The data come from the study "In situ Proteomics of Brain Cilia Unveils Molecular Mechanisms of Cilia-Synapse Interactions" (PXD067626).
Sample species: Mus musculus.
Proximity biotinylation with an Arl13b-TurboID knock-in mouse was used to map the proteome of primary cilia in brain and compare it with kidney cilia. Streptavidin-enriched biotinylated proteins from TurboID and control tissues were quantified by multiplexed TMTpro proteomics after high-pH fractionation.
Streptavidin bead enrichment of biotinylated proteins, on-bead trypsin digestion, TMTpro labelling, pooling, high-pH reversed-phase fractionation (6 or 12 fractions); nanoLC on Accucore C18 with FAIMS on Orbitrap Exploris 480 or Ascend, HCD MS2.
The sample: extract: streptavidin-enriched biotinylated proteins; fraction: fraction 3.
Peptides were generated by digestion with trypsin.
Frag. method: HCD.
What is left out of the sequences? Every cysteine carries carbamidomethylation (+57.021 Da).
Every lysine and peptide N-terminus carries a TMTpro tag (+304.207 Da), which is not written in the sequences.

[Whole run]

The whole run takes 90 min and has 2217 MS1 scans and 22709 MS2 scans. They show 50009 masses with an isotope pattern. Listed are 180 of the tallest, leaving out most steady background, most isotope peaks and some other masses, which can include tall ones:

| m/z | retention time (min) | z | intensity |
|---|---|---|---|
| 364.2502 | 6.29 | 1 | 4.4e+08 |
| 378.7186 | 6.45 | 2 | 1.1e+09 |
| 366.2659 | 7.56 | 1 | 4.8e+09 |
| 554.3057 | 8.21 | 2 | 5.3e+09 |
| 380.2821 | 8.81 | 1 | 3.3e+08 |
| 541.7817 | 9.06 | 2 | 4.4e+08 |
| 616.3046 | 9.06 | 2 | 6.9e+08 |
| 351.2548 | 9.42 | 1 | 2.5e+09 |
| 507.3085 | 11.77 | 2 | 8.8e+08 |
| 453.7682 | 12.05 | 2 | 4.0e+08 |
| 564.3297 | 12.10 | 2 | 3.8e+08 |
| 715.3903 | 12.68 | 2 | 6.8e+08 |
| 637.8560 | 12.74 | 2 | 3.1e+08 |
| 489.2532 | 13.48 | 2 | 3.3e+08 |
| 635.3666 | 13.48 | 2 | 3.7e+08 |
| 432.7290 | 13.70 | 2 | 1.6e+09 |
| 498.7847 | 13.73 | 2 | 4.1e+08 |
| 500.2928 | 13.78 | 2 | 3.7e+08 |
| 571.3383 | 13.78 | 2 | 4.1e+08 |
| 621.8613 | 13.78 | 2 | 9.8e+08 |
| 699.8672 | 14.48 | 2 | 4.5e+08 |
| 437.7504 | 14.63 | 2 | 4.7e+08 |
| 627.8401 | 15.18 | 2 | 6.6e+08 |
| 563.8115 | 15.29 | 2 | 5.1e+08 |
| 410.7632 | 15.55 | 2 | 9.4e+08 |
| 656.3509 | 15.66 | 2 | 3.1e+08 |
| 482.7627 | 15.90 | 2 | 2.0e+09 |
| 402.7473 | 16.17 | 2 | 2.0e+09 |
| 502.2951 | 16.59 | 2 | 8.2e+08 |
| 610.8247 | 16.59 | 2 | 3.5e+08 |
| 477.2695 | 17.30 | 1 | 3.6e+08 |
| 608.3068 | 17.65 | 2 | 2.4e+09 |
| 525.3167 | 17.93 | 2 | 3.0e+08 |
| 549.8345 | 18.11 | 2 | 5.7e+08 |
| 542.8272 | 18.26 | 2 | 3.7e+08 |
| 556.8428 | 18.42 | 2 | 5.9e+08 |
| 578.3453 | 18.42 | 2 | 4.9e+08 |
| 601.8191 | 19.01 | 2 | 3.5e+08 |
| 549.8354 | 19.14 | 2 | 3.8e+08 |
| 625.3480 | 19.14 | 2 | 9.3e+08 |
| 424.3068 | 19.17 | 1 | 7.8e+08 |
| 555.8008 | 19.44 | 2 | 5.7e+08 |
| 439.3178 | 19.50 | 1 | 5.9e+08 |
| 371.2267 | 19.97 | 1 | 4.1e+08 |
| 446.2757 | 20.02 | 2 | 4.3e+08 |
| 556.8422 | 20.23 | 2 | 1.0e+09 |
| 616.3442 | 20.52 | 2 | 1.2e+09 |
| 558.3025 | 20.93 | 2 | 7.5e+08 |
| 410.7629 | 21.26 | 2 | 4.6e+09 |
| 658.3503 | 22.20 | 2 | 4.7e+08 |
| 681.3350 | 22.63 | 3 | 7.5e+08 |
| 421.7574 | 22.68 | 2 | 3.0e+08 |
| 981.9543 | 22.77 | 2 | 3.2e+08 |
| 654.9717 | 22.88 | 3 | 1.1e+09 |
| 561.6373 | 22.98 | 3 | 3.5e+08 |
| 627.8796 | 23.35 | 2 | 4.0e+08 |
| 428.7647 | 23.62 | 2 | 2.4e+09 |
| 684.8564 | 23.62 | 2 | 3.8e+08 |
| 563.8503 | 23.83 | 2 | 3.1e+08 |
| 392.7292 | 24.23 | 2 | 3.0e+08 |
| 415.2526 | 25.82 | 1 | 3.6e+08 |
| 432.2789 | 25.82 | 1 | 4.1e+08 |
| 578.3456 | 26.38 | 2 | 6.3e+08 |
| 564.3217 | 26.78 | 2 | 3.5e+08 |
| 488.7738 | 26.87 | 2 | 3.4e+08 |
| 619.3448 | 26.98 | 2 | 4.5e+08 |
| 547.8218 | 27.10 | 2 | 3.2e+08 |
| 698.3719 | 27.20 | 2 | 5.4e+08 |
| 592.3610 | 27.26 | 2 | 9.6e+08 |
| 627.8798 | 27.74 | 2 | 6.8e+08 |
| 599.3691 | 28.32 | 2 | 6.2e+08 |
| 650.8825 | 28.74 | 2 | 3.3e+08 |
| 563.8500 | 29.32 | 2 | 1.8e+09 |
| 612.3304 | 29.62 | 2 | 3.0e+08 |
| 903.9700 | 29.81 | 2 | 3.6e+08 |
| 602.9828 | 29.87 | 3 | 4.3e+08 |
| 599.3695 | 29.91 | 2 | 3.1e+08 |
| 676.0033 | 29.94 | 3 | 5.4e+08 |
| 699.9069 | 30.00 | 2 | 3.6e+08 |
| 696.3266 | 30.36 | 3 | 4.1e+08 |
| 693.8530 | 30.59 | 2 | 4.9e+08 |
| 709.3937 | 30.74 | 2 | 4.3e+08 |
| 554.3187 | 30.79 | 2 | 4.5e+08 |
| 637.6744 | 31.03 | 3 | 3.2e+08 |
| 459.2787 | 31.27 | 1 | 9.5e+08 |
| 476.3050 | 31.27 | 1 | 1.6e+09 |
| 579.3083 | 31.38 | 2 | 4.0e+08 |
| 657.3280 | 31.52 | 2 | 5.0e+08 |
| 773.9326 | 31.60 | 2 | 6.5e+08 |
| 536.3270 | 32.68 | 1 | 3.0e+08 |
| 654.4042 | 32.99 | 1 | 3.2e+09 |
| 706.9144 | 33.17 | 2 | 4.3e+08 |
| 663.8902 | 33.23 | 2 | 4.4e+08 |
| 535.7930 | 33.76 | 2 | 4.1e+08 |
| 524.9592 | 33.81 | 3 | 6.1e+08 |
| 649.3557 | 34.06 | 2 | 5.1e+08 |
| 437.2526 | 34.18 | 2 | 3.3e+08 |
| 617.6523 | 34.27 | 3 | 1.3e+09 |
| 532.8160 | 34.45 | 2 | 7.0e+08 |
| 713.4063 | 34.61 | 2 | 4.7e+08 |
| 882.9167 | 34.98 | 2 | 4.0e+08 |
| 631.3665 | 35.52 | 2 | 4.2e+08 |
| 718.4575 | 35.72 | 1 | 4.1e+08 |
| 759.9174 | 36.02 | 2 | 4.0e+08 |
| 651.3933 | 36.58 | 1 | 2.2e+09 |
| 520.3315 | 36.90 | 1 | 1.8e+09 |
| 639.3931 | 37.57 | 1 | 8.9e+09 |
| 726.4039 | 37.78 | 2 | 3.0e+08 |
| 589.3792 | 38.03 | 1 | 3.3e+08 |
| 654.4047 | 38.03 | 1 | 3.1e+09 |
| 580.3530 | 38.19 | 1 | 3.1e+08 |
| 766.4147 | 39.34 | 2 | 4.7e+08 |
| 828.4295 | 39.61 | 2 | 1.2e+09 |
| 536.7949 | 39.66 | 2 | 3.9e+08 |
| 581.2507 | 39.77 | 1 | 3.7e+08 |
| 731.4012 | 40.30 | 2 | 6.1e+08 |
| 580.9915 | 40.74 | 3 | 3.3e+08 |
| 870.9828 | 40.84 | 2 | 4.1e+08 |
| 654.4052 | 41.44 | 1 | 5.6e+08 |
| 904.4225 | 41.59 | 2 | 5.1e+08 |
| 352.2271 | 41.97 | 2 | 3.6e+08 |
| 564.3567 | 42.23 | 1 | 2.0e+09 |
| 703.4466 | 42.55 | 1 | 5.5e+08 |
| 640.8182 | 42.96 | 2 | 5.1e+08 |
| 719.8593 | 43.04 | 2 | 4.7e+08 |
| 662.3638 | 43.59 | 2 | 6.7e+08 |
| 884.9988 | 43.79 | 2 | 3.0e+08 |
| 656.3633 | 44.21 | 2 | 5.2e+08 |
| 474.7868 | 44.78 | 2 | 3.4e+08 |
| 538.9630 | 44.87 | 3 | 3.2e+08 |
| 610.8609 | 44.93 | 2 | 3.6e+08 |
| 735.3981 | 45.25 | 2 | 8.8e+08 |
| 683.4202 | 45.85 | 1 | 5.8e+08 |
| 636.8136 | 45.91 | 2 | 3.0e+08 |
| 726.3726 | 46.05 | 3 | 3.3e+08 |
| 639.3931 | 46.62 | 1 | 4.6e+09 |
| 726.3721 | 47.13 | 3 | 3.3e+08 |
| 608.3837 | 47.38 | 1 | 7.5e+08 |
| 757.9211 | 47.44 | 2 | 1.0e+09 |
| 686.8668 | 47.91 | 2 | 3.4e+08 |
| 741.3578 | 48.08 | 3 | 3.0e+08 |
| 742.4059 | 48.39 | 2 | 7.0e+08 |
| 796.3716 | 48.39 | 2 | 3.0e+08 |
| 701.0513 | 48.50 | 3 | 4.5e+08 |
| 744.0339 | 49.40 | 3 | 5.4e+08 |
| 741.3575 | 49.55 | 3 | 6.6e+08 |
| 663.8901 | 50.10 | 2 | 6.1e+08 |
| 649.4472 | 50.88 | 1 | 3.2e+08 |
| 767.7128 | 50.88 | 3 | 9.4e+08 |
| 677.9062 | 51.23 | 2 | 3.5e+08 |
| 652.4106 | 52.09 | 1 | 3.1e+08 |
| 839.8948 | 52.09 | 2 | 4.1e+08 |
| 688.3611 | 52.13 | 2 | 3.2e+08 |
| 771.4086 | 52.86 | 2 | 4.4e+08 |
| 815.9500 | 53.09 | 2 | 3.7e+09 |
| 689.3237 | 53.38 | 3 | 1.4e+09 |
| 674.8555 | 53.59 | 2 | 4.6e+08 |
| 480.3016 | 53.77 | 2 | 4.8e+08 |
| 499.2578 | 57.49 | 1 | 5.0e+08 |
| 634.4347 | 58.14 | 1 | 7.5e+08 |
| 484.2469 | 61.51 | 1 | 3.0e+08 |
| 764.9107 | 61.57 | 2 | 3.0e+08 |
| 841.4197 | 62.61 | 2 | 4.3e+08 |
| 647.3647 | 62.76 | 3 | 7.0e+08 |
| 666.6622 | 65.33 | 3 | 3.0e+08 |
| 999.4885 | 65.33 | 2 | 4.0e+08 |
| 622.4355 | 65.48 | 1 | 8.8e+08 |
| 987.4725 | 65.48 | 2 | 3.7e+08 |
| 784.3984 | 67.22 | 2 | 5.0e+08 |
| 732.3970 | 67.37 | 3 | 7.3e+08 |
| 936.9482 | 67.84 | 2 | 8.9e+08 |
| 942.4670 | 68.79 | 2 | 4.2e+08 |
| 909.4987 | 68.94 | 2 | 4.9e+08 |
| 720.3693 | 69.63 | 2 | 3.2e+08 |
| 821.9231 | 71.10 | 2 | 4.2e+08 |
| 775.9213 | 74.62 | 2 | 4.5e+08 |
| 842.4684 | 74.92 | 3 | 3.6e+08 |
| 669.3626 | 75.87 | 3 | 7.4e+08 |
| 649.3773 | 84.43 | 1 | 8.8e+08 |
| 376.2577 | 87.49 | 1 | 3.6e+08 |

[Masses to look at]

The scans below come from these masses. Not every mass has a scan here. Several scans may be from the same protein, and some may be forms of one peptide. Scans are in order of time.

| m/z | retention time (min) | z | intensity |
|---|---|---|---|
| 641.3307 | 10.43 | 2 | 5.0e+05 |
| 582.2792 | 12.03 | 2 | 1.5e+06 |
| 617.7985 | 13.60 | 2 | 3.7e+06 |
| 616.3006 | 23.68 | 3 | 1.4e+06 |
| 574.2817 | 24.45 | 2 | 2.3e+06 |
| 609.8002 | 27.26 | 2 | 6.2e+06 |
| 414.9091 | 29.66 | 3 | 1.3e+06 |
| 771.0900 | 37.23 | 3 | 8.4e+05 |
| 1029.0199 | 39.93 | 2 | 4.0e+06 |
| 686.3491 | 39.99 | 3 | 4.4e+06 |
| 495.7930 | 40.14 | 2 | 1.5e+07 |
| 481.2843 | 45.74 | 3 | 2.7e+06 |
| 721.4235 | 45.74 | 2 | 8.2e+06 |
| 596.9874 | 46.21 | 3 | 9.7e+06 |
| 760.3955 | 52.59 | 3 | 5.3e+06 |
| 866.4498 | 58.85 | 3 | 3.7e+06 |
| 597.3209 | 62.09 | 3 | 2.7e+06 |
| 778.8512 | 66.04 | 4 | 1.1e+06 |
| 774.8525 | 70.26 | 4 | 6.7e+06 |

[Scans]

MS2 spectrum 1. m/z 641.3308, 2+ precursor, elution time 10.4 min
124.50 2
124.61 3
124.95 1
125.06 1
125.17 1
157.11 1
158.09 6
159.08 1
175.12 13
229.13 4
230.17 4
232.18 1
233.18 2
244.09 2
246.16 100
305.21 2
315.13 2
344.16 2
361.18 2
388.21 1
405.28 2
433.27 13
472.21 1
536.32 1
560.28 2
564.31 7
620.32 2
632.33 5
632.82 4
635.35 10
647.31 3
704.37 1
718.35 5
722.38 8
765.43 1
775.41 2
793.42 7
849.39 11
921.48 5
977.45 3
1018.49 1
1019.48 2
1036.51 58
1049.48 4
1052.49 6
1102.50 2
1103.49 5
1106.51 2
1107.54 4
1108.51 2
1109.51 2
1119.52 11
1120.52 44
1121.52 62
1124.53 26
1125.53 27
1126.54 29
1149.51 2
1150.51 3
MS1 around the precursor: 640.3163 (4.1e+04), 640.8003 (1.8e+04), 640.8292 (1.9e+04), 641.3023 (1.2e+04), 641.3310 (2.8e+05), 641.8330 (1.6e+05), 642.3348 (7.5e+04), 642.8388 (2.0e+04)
Best match: QMASAQDAR
Estimated confidence: 99%
Source protein: Ras-related protein Rab-3C (Rab3c, P62823)
Peak annotations: [(246.16, "y2"), (1036.51, "b7"), (175.12, "y1"), (433.27, "b1"), (849.39, "y8"), (635.35, "b3"), (722.38, "b4"), (793.42, "b5"), (564.31, "b2"), (158.09, "y1-NH3"), (718.35, "y7"), (632.33, "parent-H2O²⁺"), (921.48, "b6"), (229.13, "y2-NH3"), (1107.54, "b8"), (632.82, "parent-NH3²⁺"), (647.31, "y6"), (305.21, "tag ion"), (344.16, "y3-NH3"), (775.41, "b5-H2O"), (1019.48, "b7-NH3"), (405.28, "a1"), (560.28, "y5"), (315.13, "int(AQD)"), (361.18, "y3"), (244.09, "int(QD)"), (704.37, "b4-H2O"), (159.08, "int(AS)"), (536.32, "a2"), (472.21, "y4-NH3"), (1018.49, "b7-H2O"), (157.11, "y1-H2O"), (765.43, "a5")]

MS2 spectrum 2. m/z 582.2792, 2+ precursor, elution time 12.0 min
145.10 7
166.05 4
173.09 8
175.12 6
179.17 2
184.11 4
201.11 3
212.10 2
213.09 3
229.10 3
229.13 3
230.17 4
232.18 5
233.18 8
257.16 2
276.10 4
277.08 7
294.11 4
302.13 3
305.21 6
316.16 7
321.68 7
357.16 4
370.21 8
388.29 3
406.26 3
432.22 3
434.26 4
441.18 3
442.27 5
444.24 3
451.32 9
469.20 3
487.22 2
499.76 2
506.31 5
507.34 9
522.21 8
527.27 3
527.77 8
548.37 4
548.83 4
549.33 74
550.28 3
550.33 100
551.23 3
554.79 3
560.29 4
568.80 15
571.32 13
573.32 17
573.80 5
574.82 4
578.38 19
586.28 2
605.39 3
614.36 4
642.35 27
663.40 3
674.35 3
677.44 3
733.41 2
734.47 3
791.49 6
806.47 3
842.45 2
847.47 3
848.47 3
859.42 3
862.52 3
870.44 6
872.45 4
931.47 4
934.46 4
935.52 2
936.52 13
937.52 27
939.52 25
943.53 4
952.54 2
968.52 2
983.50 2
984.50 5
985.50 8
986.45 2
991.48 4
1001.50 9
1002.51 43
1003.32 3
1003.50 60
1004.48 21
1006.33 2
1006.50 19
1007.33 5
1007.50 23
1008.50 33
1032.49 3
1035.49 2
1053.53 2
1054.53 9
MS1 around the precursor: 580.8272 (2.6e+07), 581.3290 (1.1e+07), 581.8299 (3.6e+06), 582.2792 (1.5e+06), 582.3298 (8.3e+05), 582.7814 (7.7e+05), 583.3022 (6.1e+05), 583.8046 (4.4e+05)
Best match: HEAPMQM(ox)
Estimated confidence: 75%
Source protein: Ras-related protein Rab-3C (Rab3c, P62823), if the peptide is right
Peak annotations: [(642.35, "b3"), (571.32, "b2"), (370.21, "b4²⁺"), (522.21, "y4"), (277.08, "y2-NH3"), (870.44, "b5"), (305.21, "tag ion"), (442.27, "b1"), (276.10, "y2-H2O"), (614.36, "a3"), (294.11, "y2"), (166.05, "y1"), (550.28, "parent-CH4SO²⁺"), (842.45, "a5"), (499.76, "b6²⁺")]

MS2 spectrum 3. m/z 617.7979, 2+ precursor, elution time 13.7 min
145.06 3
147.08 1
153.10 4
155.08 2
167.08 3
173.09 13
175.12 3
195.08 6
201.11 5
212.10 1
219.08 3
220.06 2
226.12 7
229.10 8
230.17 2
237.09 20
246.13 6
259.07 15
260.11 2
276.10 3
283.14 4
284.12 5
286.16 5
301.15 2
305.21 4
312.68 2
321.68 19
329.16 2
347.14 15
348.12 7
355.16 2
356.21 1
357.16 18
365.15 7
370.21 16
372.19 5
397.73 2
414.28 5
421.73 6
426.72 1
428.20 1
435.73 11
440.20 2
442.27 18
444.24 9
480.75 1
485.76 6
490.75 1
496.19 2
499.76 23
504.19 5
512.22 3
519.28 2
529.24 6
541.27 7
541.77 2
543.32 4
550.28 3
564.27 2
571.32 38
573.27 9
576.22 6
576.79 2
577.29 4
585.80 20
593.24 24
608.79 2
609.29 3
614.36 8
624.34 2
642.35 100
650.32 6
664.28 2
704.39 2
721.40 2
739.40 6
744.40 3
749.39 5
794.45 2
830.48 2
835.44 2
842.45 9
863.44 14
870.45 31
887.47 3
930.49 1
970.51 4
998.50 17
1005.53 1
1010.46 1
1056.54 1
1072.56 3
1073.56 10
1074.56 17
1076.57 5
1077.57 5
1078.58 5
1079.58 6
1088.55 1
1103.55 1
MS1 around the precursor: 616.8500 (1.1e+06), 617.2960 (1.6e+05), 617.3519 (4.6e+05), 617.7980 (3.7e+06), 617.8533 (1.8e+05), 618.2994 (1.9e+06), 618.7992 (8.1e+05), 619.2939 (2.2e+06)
Best match: HEAPMQM(ox)A
Estimated confidence: 99%
Source protein: Ras-related protein Rab-3C (Rab3c, P62823)
Peak annotations: [(642.35, "b3"), (571.32, "b2"), (870.45, "b5"), (593.24, "y5"), (499.76, "b6²⁺"), (585.80, "parent-CH4SO²⁺"), (237.09, "y2"), (357.16, "int(PMQ)"), (442.27, "b1"), (998.50, "b6"), (370.21, "b4²⁺"), (347.14, "y3-H2O"), (173.09, "y2-CH4SO"), (435.73, "b5²⁺"), (842.45, "a5"), (573.27, "b7²⁺"), (614.36, "a3"), (229.10, "int(PM)"), (348.12, "y3-NH3"), (365.15, "y3"), (529.24, "y5-CH4SO"), (739.40, "b4"), (576.22, "y5-NH3"), (201.11, "int(PM-CO)"), (414.28, "a1"), (504.19, "int(PMQM(ox))"), (305.21, "tag ion"), (543.32, "a2"), (970.51, "a6"), (219.08, "y2-H2O"), (276.10, "int(QM(ox))"), (609.29, "parent-NH3²⁺"), (664.28, "y6"), (301.15, "y3-CH4SO"), (260.11, "int(MQ)"), (721.40, "b4-H2O"), (564.27, "b7-H2O²⁺"), (608.79, "parent-H2O²⁺"), (624.34, "b3-H2O"), (496.19, "y4"), (428.20, "int(APMQ)"), (426.72, "b5-H2O²⁺"), (490.75, "b6-H2O²⁺")]

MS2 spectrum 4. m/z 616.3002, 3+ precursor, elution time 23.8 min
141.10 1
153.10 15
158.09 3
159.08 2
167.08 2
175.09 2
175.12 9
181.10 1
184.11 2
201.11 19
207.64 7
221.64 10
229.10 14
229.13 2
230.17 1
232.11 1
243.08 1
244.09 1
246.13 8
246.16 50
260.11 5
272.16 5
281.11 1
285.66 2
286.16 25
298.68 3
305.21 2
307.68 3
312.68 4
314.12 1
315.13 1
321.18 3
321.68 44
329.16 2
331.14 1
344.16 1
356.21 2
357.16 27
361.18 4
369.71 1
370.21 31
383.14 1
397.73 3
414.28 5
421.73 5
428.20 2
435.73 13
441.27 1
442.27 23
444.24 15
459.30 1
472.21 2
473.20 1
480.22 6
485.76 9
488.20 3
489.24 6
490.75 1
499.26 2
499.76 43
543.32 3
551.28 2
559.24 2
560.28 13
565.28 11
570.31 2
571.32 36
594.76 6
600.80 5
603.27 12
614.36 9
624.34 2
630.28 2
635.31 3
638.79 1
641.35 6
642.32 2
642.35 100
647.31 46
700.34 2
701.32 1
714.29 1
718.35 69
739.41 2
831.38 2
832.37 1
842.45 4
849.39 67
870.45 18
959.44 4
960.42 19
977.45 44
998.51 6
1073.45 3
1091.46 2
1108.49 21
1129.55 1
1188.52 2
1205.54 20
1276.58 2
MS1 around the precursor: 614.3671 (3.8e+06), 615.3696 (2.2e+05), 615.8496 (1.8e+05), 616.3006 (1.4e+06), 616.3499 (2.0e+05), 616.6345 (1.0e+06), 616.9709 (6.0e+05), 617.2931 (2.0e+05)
Compared with scan 1, this peptide measures about 565.23 Da heavier. Shared peaks include scan 1's y1, y2, y3, y5, y6, y7 and y8. Moved by the same mass: scan 1's b1 to 998.51 (b6 here), b2 to 1129.55 (b7 here).
Best match: HEAPMQMASAQDAR
Estimated confidence: 99%
Source protein: Ras-related protein Rab-3C (Rab3c, P62823)
Peak annotations: [(642.35, "b3"), (718.35, "y7"), (849.39, "y8"), (246.16, "y2"), (647.31, "y6"), (321.68, "b3²⁺"), (977.45, "y9"), (499.76, "b6²⁺"), (571.32, "b2"), (370.21, "b4²⁺"), (357.16, "int(PMQ)"), (286.16, "b2²⁺"), (442.27, "b1"), (1108.49, "y10"), (1205.54, "y11"), (960.42, "y9-NH3"), (201.11, "int(PM-CO)"), (870.45, "b5"), (229.10, "int(PM)"), (435.73, "b5²⁺"), (560.28, "y5"), (603.27, "y11²⁺"), (565.28, "b7²⁺"), (221.64, "b1²⁺"), (614.36, "a3"), (175.12, "y1"), (998.51, "b6"), (594.76, "y11-NH3²⁺"), (480.22, "y9-H2O²⁺"), (489.24, "y4"), (414.28, "a1"), (600.80, "b8²⁺"), (260.11, "int(MQ)"), (959.44, "y9-H2O"), (312.68, "b3-H2O²⁺"), (361.18, "y3"), (842.45, "a5"), (543.32, "a2"), (635.31, "b9-H2O²⁺"), (158.09, "y1-NH3"), (488.20, "int(PMQM)"), (559.24, "int(PMQMA)"), (305.21, "tag ion"), (1188.52, "y11-NH3"), (700.34, "y7-H2O"), (739.41, "b4"), (624.34, "b3-H2O"), (229.13, "y2-NH3"), (428.20, "int(APMQ)"), (1091.46, "y10-NH3"), (472.21, "y4-NH3"), (159.08, "int(AS)"), (831.38, "y8-H2O"), (630.28, "y6-NH3"), (1276.58, "y12"), (331.14, "int(QMA)"), (232.11, "int(MQ-CO)"), (701.32, "y7-NH3"), (832.37, "y8-NH3"), (490.75, "b6-H2O²⁺"), (344.16, "y3-NH3"), (638.79, "y12²⁺"), (1129.55, "b7"), (244.09, "int(QD)"), (315.13, "int(AQD)"), (181.10, "y3²⁺")]

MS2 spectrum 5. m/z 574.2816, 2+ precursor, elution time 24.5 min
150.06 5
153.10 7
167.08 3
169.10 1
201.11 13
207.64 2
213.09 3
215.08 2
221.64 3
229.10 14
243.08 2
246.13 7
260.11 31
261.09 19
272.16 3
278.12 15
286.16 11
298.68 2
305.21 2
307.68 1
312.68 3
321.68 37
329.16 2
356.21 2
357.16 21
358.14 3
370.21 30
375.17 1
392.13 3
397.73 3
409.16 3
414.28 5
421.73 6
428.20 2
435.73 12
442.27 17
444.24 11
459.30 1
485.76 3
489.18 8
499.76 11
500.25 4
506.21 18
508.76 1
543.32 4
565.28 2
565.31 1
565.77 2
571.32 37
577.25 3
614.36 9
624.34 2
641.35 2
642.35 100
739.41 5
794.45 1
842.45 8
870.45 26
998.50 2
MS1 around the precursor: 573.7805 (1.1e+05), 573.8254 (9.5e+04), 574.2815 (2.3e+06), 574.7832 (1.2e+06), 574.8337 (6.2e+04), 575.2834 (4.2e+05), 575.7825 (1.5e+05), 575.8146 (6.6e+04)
Relative to scan 4, the neutral mass is about 699.33 Da lighter. The peaks in common include that scan's b2, b3, b4, b4²⁺, b5, b5²⁺, b6 and b6²⁺. Shifted by that mass: scan 4's y8 to 150.06 (y1 here), y9 to 278.12 (y2 here), y10 to 409.16 (y3 here), y11 to 506.21 (y4 here), y12 to 577.25 (y5 here).
Best match: HEAPMQM
Estimated confidence: 99%
Source protein: Ras-related protein Rab-3C (Rab3c, P62823)
Peak annotations: [(642.35, "b3"), (571.32, "b2"), (260.11, "y2-H2O"), (370.21, "b4²⁺"), (870.45, "b5"), (357.16, "int(PMQ)"), (261.09, "y2-NH3"), (506.21, "y4"), (442.27, "b1"), (278.12, "y2"), (229.10, "int(PM)"), (201.11, "int(PM-CO)"), (435.73, "b5²⁺"), (499.76, "b6²⁺"), (614.36, "a3"), (842.45, "a5"), (489.18, "y4-NH3"), (414.28, "a1"), (739.41, "b4"), (150.06, "y1"), (543.32, "a2"), (409.16, "y3"), (577.25, "y5"), (392.13, "y3-NH3"), (624.34, "b3-H2O"), (565.77, "parent-NH3²⁺"), (305.21, "tag ion"), (998.50, "b6"), (565.28, "parent-H2O²⁺"), (428.20, "int(APMQ)"), (169.10, "int(AP)")]

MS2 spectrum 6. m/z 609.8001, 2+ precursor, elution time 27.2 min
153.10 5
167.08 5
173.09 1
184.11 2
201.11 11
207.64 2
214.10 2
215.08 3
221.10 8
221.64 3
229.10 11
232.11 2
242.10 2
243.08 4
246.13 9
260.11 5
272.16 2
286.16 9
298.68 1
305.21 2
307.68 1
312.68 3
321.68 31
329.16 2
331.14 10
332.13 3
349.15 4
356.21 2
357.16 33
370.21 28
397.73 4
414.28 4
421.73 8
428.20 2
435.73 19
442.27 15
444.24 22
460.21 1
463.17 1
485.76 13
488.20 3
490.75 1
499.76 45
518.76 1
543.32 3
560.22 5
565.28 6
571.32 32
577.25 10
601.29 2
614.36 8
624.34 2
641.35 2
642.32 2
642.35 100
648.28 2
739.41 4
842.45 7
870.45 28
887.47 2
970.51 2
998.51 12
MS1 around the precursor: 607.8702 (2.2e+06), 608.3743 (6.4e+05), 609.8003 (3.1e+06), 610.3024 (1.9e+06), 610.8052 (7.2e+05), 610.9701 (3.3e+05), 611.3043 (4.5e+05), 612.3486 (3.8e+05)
Against scan 3, this peptide measures about 16.00 Da lighter. The peaks in common include that scan's b2, b3, b4, b4²⁺, b5, b5²⁺, b6 and b6²⁺. Shifted by that mass, divided by the ion's charge: that scan's b7²⁺ to 565.28, y2 to 221.10, y3 to 349.15, y5 to 577.25, y6 to 648.28.
Best match: HEAPMQMA
Estimated confidence: 99%
Source protein: Ras-related protein Rab-3C (Rab3c, P62823)
Peak annotations: [(642.35, "b3"), (499.76, "b6²⁺"), (357.16, "int(PMQ)"), (571.32, "b2"), (870.45, "b5"), (370.21, "b4²⁺"), (435.73, "b5²⁺"), (442.27, "b1"), (998.51, "b6"), (229.10, "int(PM)"), (201.11, "int(PM-CO)"), (577.25, "y5"), (331.14, "y3-H2O"), (614.36, "a3"), (221.10, "y2"), (842.45, "a5"), (565.28, "b7²⁺"), (260.11, "int(MQ)"), (560.22, "y5-NH3"), (414.28, "a1"), (739.41, "b4"), (349.15, "y3"), (488.20, "int(PMQM)"), (543.32, "a2"), (332.13, "y3-NH3"), (970.51, "a6"), (428.20, "int(APMQ)"), (601.29, "parent-NH3²⁺"), (232.11, "int(MQ-CO)"), (624.34, "b3-H2O"), (305.21, "tag ion"), (648.28, "y6"), (490.75, "b6-H2O²⁺"), (463.17, "y4-NH3")]

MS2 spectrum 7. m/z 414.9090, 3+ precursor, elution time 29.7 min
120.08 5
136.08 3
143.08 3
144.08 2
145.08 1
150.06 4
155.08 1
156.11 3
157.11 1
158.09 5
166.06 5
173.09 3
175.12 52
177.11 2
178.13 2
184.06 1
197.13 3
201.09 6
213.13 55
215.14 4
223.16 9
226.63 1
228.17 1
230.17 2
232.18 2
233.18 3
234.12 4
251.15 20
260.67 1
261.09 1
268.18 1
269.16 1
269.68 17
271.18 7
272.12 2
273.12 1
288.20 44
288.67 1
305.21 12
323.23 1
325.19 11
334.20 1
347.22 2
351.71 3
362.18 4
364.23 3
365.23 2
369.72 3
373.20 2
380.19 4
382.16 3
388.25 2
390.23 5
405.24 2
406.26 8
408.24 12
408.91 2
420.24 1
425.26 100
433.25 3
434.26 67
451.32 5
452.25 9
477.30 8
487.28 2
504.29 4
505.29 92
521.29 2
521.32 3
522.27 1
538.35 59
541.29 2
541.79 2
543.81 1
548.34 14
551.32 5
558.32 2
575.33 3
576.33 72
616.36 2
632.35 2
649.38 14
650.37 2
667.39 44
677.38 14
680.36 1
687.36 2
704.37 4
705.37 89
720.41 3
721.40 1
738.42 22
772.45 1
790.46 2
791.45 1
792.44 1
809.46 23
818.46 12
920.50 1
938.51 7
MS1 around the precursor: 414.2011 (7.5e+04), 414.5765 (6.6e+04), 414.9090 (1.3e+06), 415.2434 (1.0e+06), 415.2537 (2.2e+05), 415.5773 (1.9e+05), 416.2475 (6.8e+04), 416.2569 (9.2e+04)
Best match: EAAEIHLR
Estimated confidence: 99%
Source protein: WD repeat domain 17 (Wdr17, E9Q271)
Peak annotations: [(425.26, "y3"), (505.29, "b2"), (705.37, "b4"), (576.33, "b3"), (434.26, "b1"), (538.35, "y4"), (213.13, "y3²⁺"), (175.12, "y1"), (667.39, "y5"), (288.20, "y2"), (809.46, "y7"), (738.42, "y6"), (251.15, "int(IH)"), (269.68, "y4²⁺"), (649.38, "y5-H2O"), (677.38, "a4"), (548.34, "a3"), (408.24, "y3-NH3"), (305.21, "tag ion"), (818.46, "b5"), (325.19, "y5-H2O²⁺"), (223.16, "int(IH-CO)"), (477.30, "a2"), (406.26, "a1"), (271.18, "y2-NH3"), (201.09, "int(AE)"), (158.09, "y1-NH3"), (362.18, "int(EIH-H2O)"), (380.19, "int(EIH)"), (173.09, "int(AE-CO)"), (521.32, "y4-NH3"), (364.23, "int(IHL)"), (143.08, "int(AA)"), (369.72, "y6²⁺"), (720.41, "y6-H2O"), (487.28, "b2-H2O"), (405.24, "y7²⁺"), (558.32, "b3-H2O"), (272.12, "int(AAE)"), (687.36, "b4-H2O"), (790.46, "a5"), (408.91, "parent-H2O³⁺"), (721.40, "y6-NH3"), (791.45, "y7-H2O"), (157.11, "y1-H2O"), (334.20, "y5²⁺"), (792.44, "y7-NH3")]

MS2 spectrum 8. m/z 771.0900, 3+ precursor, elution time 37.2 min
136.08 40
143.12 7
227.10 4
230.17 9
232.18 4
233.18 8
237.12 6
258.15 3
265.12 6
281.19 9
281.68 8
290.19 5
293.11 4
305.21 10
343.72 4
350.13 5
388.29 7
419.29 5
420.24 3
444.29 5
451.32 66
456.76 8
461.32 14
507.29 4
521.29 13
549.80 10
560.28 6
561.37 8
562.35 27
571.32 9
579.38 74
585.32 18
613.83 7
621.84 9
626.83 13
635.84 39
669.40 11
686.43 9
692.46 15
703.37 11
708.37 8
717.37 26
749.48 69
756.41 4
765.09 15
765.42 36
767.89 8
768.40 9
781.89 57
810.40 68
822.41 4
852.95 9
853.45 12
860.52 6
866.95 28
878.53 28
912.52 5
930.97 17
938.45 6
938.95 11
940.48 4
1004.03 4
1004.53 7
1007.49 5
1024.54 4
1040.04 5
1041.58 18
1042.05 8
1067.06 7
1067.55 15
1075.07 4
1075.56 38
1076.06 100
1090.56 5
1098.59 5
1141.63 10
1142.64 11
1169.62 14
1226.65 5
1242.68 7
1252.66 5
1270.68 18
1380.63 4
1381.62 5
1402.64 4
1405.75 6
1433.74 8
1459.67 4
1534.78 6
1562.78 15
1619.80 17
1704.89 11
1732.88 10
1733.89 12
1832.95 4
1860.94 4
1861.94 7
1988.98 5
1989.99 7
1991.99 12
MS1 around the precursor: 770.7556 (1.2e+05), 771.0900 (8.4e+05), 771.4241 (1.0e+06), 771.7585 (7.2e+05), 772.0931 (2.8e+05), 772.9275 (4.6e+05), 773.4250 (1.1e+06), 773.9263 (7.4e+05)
Best match: RPQPEEGATYEGIQK
Estimated confidence: 99%
Source protein: Cytosolic 10-formyltetrahydrofolate dehydrogenase (Aldh1l1, Q8R0Y6)
Peak annotations: [(579.38, "y2"), (749.48, "y4"), (810.40, "b12²⁺"), (451.32, "y1"), (781.89, "b11²⁺"), (136.08, "imm. Y"), (635.84, "b9²⁺"), (765.42, "parent-NH3³⁺"), (866.95, "b13²⁺"), (878.53, "y5"), (562.35, "y2-NH3"), (717.37, "b10²⁺"), (585.32, "b8²⁺"), (1270.68, "b9"), (1619.80, "b12"), (930.97, "b14²⁺"), (692.46, "y3"), (765.09, "parent-H2O³⁺"), (1562.78, "b11"), (461.32, "b1"), (1169.62, "b8"), (521.29, "b6²⁺"), (626.83, "b9-H2O²⁺"), (1733.89, "b13 M+1"), (1704.89, "a13"), (1142.64, "y7"), (669.40, "b3-NH3"), (1141.63, "a8"), (305.21, "tag ion"), (549.80, "b7²⁺"), (1732.88, "b13"), (686.43, "b3"), (708.37, "b10-H2O²⁺"), (456.76, "b5²⁺"), (1433.74, "b10"), (561.37, "y2-H2O"), (281.68, "y2-NH3²⁺"), (1242.68, "a9"), (1861.94, "b14 M+1"), (237.12, "int(TY-CO)"), (1534.78, "a11"), (860.52, "y5-H2O"), (265.12, "int(TY)"), (290.19, "y2²⁺"), (1098.59, "b7"), (1252.66, "b9-H2O"), (912.52, "b5"), (350.13, "int(YEG)"), (1860.94, "b14"), (293.11, "int(YE)"), (227.10, "int(PE)"), (1024.54, "b6-NH3"), (1832.95, "y14-H2O"), (343.72, "b3²⁺")]

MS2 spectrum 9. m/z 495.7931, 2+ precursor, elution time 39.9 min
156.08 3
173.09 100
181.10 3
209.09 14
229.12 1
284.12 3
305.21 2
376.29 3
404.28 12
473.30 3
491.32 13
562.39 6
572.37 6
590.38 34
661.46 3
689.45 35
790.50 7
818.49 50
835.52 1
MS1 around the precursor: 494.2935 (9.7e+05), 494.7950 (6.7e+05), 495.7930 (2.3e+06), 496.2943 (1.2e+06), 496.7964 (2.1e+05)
Best match: VSVVEPG
Estimated confidence: 98%
Source protein: D-beta-hydroxybutyrate dehydrogenase, mitochondrial (Bdh1, Q80XN0)
Peak annotations: [(173.09, "y2"), (818.49, "b5"), (689.45, "b4"), (590.38, "b3"), (491.32, "b2"), (404.28, "b1"), (790.50, "a5"), (572.37, "b3-H2O"), (562.39, "a3"), (284.12, "y3-H2O"), (661.46, "a4"), (473.30, "b2-H2O"), (376.29, "a1"), (305.21, "tag ion"), (229.12, "int(VE)")]

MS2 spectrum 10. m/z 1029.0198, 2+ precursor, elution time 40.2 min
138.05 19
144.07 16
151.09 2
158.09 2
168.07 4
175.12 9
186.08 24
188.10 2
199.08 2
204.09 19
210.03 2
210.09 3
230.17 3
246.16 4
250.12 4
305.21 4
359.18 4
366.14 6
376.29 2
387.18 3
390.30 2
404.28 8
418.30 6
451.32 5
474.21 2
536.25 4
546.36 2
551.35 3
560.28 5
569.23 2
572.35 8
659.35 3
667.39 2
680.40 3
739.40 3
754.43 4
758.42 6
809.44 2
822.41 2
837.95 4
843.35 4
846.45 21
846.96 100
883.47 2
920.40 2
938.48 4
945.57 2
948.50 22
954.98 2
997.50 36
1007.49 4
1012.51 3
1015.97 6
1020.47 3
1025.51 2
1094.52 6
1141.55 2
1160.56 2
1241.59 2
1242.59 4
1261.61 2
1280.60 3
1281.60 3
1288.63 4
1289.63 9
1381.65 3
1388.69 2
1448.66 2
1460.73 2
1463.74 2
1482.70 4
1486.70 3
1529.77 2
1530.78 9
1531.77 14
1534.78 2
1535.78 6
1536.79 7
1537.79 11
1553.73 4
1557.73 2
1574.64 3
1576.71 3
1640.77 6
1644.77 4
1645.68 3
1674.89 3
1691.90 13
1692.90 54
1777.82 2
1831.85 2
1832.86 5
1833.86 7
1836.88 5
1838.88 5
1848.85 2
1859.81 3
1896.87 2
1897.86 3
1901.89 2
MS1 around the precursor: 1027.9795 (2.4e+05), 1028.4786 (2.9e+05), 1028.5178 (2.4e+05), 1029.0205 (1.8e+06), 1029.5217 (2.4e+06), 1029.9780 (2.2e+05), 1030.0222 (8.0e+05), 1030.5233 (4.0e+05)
Best match: VFEEESSEK and O-linked sugar of composition HexNAc1Hex1 (+365.132 Da), position not fixed by the fragments
Estimated confidence: 90%
Source protein: Versican core protein (Vcan, Q62059)
Peak annotations: [(186.08, "oxonium HexNAc-H2O"), (846.45, "Y0²⁺"), (204.09, "oxonium HexNAc"), (138.05, "oxonium HexNAc fragment"), (144.07, "oxonium HexNAc fragment"), (1691.90, "Y0"), (404.28, "b1"), (1094.52, "b7-H2O"), (366.14, "oxonium HexHexNAc"), (451.32, "y1"), (1288.63, "y8"), (168.07, "oxonium HexNAc-2H2O"), (754.43, "y4"), (1007.49, "b6-H2O"), (938.48, "b5"), (305.21, "tag ion"), (680.40, "b3"), (1012.51, "y6"), (551.35, "b2"), (809.44, "b4"), (667.39, "y3"), (883.47, "y5"), (1141.55, "y7"), (1025.51, "b6"), (1241.59, "b8"), (376.29, "a1")]

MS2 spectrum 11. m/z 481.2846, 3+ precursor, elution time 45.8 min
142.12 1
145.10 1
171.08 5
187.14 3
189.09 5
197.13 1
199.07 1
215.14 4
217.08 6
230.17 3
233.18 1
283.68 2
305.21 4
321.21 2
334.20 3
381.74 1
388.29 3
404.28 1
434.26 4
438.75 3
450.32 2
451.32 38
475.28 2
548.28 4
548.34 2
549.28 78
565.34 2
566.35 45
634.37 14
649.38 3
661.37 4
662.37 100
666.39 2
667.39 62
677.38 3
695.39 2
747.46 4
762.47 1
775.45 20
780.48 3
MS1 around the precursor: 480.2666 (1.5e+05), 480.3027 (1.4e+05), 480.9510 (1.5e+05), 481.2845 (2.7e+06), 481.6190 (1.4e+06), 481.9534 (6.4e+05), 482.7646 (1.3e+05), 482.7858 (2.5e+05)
Best match: EDIITDK
Estimated confidence: 99%
Source protein: Sodium channel protein type 2 subunit alpha (Scn2a, B1AWN6)
Peak annotations: [(662.37, "b3"), (549.28, "b2"), (667.39, "y3"), (566.35, "y2"), (451.32, "y1"), (775.45, "b4"), (634.37, "a3"), (217.08, "int(TD)"), (189.09, "int(TD-CO)"), (747.46, "a4"), (305.21, "tag ion"), (215.14, "int(IT)"), (434.26, "b1"), (334.20, "y3²⁺"), (649.38, "y3-H2O"), (780.48, "y4"), (187.14, "int(IT-CO)"), (283.68, "y2²⁺"), (475.28, "parent-H2O³⁺"), (548.34, "y2-H2O"), (762.47, "y4-H2O"), (197.13, "int(IT-H2O)"), (381.74, "y4-H2O²⁺"), (199.07, "int(TD-H2O)")]

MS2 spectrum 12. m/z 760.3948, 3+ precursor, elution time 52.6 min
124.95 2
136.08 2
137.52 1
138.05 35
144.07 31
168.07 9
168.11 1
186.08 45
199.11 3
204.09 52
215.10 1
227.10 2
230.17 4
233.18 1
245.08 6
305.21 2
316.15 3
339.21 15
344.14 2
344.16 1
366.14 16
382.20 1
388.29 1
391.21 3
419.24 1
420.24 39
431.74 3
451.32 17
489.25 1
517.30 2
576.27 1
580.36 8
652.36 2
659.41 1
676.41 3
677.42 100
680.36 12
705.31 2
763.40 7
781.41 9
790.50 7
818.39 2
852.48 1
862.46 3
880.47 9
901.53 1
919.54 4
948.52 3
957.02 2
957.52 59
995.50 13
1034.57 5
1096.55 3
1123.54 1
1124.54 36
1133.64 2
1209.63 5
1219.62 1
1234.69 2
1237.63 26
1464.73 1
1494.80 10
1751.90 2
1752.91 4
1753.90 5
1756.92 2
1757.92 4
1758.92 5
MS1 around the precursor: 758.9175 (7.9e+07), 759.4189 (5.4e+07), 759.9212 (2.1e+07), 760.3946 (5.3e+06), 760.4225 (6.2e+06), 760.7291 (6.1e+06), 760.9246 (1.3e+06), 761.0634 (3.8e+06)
Best match: DPYT(O-HexNAc1Hex1)VDEIPEK
Estimated confidence: 90%
Source protein: Versican core protein (Vcan, Q62059)
Peak annotations: [(677.42, "y3"), (957.52, "Y0²⁺"), (204.09, "oxonium HexNAc"), (186.08, "oxonium HexNAc-H2O"), (420.24, "b1"), (1124.54, "b7"), (138.05, "oxonium HexNAc fragment"), (144.07, "oxonium HexNAc fragment"), (1237.63, "b8"), (451.32, "y1"), (366.14, "oxonium HexHexNAc"), (339.21, "y3²⁺"), (995.50, "b6"), (680.36, "b3"), (1494.80, "y10"), (781.41, "b4"), (880.47, "b5"), (168.07, "oxonium HexNAc-2H2O"), (580.36, "y2"), (790.50, "y4"), (763.40, "b4-H2O"), (245.08, "int(DE)"), (1209.63, "a8"), (1034.57, "y6"), (919.54, "y5"), (316.15, "int(TVD)"), (862.46, "b5-H2O"), (199.11, "int(PE-CO)"), (1096.55, "a7"), (305.21, "tag ion"), (136.08, "imm. Y"), (652.36, "a3"), (705.31, "int(PYTVDE)"), (517.30, "b2"), (227.10, "int(PE)"), (1133.64, "y7"), (1234.69, "y8"), (344.14, "int(VDE)"), (852.48, "a5"), (576.27, "int(PYTVD)"), (215.10, "int(VD)"), (659.41, "y3-H2O"), (1219.62, "b8-H2O"), (901.53, "y5-H2O")]

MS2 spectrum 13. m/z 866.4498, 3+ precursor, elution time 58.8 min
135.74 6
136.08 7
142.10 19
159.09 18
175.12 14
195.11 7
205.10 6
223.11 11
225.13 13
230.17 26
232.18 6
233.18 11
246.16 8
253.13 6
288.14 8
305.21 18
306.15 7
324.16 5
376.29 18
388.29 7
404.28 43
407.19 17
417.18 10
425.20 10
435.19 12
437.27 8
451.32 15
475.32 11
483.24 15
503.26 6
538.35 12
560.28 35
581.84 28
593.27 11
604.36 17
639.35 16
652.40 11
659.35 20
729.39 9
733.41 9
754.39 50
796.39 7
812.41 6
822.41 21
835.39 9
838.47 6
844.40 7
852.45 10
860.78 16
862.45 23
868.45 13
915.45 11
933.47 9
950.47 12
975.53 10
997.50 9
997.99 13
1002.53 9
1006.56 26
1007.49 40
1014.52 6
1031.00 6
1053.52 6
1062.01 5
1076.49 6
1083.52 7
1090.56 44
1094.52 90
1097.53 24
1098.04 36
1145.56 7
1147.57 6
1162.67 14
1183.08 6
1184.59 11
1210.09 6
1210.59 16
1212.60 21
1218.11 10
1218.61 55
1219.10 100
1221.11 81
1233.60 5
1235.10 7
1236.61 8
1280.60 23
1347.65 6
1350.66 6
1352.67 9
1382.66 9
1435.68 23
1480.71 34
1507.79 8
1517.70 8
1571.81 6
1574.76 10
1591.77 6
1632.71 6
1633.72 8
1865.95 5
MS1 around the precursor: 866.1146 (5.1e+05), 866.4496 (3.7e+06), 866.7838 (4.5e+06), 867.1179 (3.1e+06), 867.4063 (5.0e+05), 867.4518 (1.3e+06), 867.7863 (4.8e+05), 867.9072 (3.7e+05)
Best match: VAEEELDTEDRPAWNSK
Estimated confidence: 99%
Source protein: Sodium-dependent neutral amino acid transporter SLC6A17 (Slc6a17, Q8BJI1)
Peak annotations: [(754.39, "y10²⁺"), (1090.56, "b7"), (404.28, "b1"), (1098.04, "y16²⁺ M+1"), (581.84, "y7²⁺"), (1006.56, "y6"), (1097.53, "y16²⁺"), (1435.68, "b10"), (862.45, "b5"), (376.29, "a1"), (159.09, "imm. W"), (305.21, "tag ion"), (604.36, "b3"), (639.35, "y8²⁺"), (860.78, "parent-NH3³⁺"), (451.32, "y1"), (1162.67, "y7"), (868.45, "y12²⁺"), (997.99, "y14²⁺ M+1"), (538.35, "y2"), (652.40, "y3"), (475.32, "b2"), (1574.76, "b11-NH3"), (975.53, "b6"), (997.50, "y14²⁺"), (733.41, "b4"), (1507.79, "y10"), (796.39, "b11²⁺"), (838.47, "y4"), (1591.77, "b11"), (1062.01, "y15²⁺")]

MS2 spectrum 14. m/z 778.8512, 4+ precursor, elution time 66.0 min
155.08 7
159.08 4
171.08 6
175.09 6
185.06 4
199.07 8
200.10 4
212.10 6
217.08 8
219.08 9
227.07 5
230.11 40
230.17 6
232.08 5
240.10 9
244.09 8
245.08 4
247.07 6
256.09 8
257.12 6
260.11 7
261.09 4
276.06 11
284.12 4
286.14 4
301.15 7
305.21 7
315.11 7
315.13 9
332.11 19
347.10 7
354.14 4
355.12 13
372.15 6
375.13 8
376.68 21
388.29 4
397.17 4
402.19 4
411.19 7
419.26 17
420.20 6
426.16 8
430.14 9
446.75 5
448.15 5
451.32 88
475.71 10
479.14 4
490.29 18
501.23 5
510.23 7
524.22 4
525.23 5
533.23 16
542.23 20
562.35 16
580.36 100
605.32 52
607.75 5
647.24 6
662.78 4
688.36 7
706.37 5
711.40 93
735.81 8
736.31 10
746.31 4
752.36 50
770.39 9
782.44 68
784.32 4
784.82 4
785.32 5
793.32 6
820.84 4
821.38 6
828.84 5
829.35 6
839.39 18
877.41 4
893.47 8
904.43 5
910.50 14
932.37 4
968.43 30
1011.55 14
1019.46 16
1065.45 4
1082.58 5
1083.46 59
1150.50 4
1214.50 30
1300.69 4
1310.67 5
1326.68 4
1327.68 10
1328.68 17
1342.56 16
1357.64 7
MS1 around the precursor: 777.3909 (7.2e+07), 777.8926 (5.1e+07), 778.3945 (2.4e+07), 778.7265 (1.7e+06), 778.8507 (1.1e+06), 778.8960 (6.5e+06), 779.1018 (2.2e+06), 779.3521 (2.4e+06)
Best match: NADM(ox)SEDMQQDAVDCATQAMEK
Estimated confidence: 99%
Source protein: Dynein light chain 2, cytoplasmic (Dynll2, Q9D0M5)
Peak annotations: [(580.36, "y2"), (711.40, "y3"), (451.32, "y1"), (782.44, "y4"), (1083.46, "b7"), (605.32, "b3"), (752.36, "b4"), (230.11, "int(TQ)"), (1214.50, "b8"), (968.43, "b6"), (332.11, "int(SED)"), (839.39, "b5"), (490.29, "b2"), (419.26, "b1"), (562.35, "y2-H2O"), (1342.56, "b9"), (1019.46, "b7-CH4SO"), (1011.55, "y6"), (910.50, "y5"), (276.06, "int(DC)"), (315.13, "int(QDA)"), (219.08, "int(DM-CO)"), (244.09, "int(QD)"), (199.07, "int(SE-H2O)"), (893.47, "y5-NH3"), (375.13, "int(DMQ)"), (217.08, "int(SE)"), (260.11, "int(MQ)"), (305.21, "tag ion"), (688.36, "b4-CH4SO"), (1357.64, "y9"), (301.15, "int(ATQ)"), (347.10, "int(DCA)"), (257.12, "int(QQ)"), (821.38, "b5-H2O"), (372.15, "int(QQD)"), (247.07, "int(DM)"), (212.10, "int(TQ-H2O)"), (227.07, "int(ED-H2O)"), (904.43, "b6-CH4SO"), (446.75, "y5-H2O²⁺"), (1082.58, "y7"), (448.15, "int(DCAT)"), (232.08, "int(CA)"), (1150.50, "b8-CH4SO"), (245.08, "int(ED)"), (261.09, "int(ME)"), (286.14, "int(DAV)"), (200.10, "int(QA)"), (1065.45, "b7-H2O"), (479.14, "int(DM(ox)SE)"), (877.41, "y13-NH3²⁺")]

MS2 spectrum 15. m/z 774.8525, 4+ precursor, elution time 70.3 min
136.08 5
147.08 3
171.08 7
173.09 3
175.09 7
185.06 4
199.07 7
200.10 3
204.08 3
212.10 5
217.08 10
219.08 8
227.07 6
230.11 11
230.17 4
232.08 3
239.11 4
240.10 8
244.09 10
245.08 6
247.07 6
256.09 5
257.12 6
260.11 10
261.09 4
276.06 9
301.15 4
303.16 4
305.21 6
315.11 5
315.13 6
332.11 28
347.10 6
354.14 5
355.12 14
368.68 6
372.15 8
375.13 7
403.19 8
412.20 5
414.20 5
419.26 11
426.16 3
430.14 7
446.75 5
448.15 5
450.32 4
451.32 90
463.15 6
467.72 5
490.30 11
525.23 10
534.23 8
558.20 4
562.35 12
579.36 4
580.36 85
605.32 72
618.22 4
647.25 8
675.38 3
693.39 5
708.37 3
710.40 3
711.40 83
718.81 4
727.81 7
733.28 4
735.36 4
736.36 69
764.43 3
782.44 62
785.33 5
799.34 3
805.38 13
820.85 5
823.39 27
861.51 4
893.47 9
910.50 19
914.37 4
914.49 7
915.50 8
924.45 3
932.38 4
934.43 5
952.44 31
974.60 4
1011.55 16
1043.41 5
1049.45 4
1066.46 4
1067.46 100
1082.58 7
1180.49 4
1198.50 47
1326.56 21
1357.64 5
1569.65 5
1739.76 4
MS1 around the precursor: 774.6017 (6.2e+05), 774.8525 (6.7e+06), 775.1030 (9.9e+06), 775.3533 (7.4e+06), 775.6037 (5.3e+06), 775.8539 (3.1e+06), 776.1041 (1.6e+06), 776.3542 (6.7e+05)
Against scan 14, this peptide measures about 15.99 Da lighter. Recurring here: that scan's y1, y2, y3, y4, y5, y6, y7 and y9. Shifted by that mass: scan 14's b4 to 736.36, b5 to 823.39, b6 to 952.44, b7 to 1067.46, b8 to 1198.50.
Best match: NADMSEDMQQDAVDCATQAMEK
Estimated confidence: 99%
Source protein: Dynein light chain 2, cytoplasmic (Dynll2, Q9D0M5)
Peak annotations: [(1067.46, "b7"), (451.32, "y1"), (580.36, "y2"), (711.40, "y3"), (605.32, "b3"), (736.36, "b4"), (782.44, "y4"), (1198.50, "b8"), (952.44, "b6"), (332.11, "int(SED)"), (823.39, "b5"), (1326.56, "b9"), (910.50, "y5"), (1011.55, "y6"), (805.38, "b5-H2O"), (562.35, "y2-H2O"), (490.30, "b2"), (230.11, "int(TQ)"), (419.26, "b1"), (260.11, "int(MQ)"), (244.09, "int(QD)"), (217.08, "int(SE)"), (893.47, "y5-NH3"), (276.06, "int(DC)"), (219.08, "int(MS)"), (372.15, "int(QQD)"), (199.07, "int(SE-H2O)"), (1082.58, "y7"), (375.13, "int(DMQ)"), (257.12, "int(QQ)"), (245.08, "int(ED)"), (305.21, "tag ion"), (315.13, "int(QDA)"), (227.07, "int(ED-H2O)"), (463.15, "int(DMSE)"), (347.10, "int(DCA)"), (247.07, "int(DM)"), (1357.64, "y9"), (1569.65, "b11"), (448.15, "int(DCAT)"), (212.10, "int(TQ-H2O)"), (693.39, "y3-H2O"), (414.20, "int(QDAV)"), (446.75, "y5-H2O²⁺"), (934.43, "b6-H2O"), (1049.45, "b7-H2O"), (301.15, "int(ATQ)"), (1180.49, "b8-H2O"), (1739.76, "b13"), (261.09, "int(ME)"), (924.45, "a6"), (764.43, "y4-H2O"), (173.09, "int(AT)"), (204.08, "int(CA-CO)"), (200.10, "int(QA)"), (708.37, "a4"), (232.08, "int(CA)")]

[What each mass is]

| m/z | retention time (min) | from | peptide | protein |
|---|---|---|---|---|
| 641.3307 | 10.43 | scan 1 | QMASAQDAR | Rab3c |
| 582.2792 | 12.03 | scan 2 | HEAPMQM(ox) (uncertain) | Rab3c, if the peptide is right |
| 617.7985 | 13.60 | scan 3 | HEAPMQM(ox)A | Rab3c |
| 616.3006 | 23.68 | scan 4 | HEAPMQMASAQDAR | Rab3c |
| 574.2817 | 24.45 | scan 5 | HEAPMQM | Rab3c |
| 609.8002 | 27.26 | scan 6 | HEAPMQMA | Rab3c |
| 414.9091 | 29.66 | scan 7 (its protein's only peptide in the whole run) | EAAEIHLR | Wdr17 (rests on one peptide) |
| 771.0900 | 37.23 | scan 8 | RPQPEEGATYEGIQK | Aldh1l1 |
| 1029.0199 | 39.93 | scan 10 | VFEEESSEK + O-linked sugar of composition HexNAc1Hex1 (+365.132 Da) (site open) | Vcan |
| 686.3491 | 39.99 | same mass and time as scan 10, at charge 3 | VFEEESSEK + O-linked sugar of composition HexNAc1Hex1 (+365.132 Da) (site open) | Vcan |
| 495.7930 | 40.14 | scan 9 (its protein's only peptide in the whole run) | VSVVEPG | Bdh1 (rests on one peptide) |
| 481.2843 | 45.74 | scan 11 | EDIITDK | Scn2a |
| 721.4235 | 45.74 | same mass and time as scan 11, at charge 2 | EDIITDK | Scn2a |
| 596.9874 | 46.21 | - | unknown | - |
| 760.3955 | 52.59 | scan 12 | DPYT(O-HexNAc1Hex1)VDEIPEK | Vcan |
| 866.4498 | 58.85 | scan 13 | VAEEELDTEDRPAWNSK | Slc6a17 |
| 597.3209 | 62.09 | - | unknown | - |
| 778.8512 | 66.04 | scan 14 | NADM(ox)SEDMQQDAVDCATQAMEK | Dynll2 |
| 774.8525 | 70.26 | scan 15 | NADMSEDMQQDAVDCATQAMEK | Dynll2 |

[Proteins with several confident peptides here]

- Scans 1, 3, 4, 5 and 6: 4 peptides of Ras-related protein Rab-3C (Rab3c, P62823). These scans cover residues 3-16 of its 227 residues. Scan 2 may belong here too.
- Scans 10 and 12: 2 peptides of Versican core protein (Vcan, Q62059). These scans cover residues 698-708 and 1212-1220 of its 3357 residues.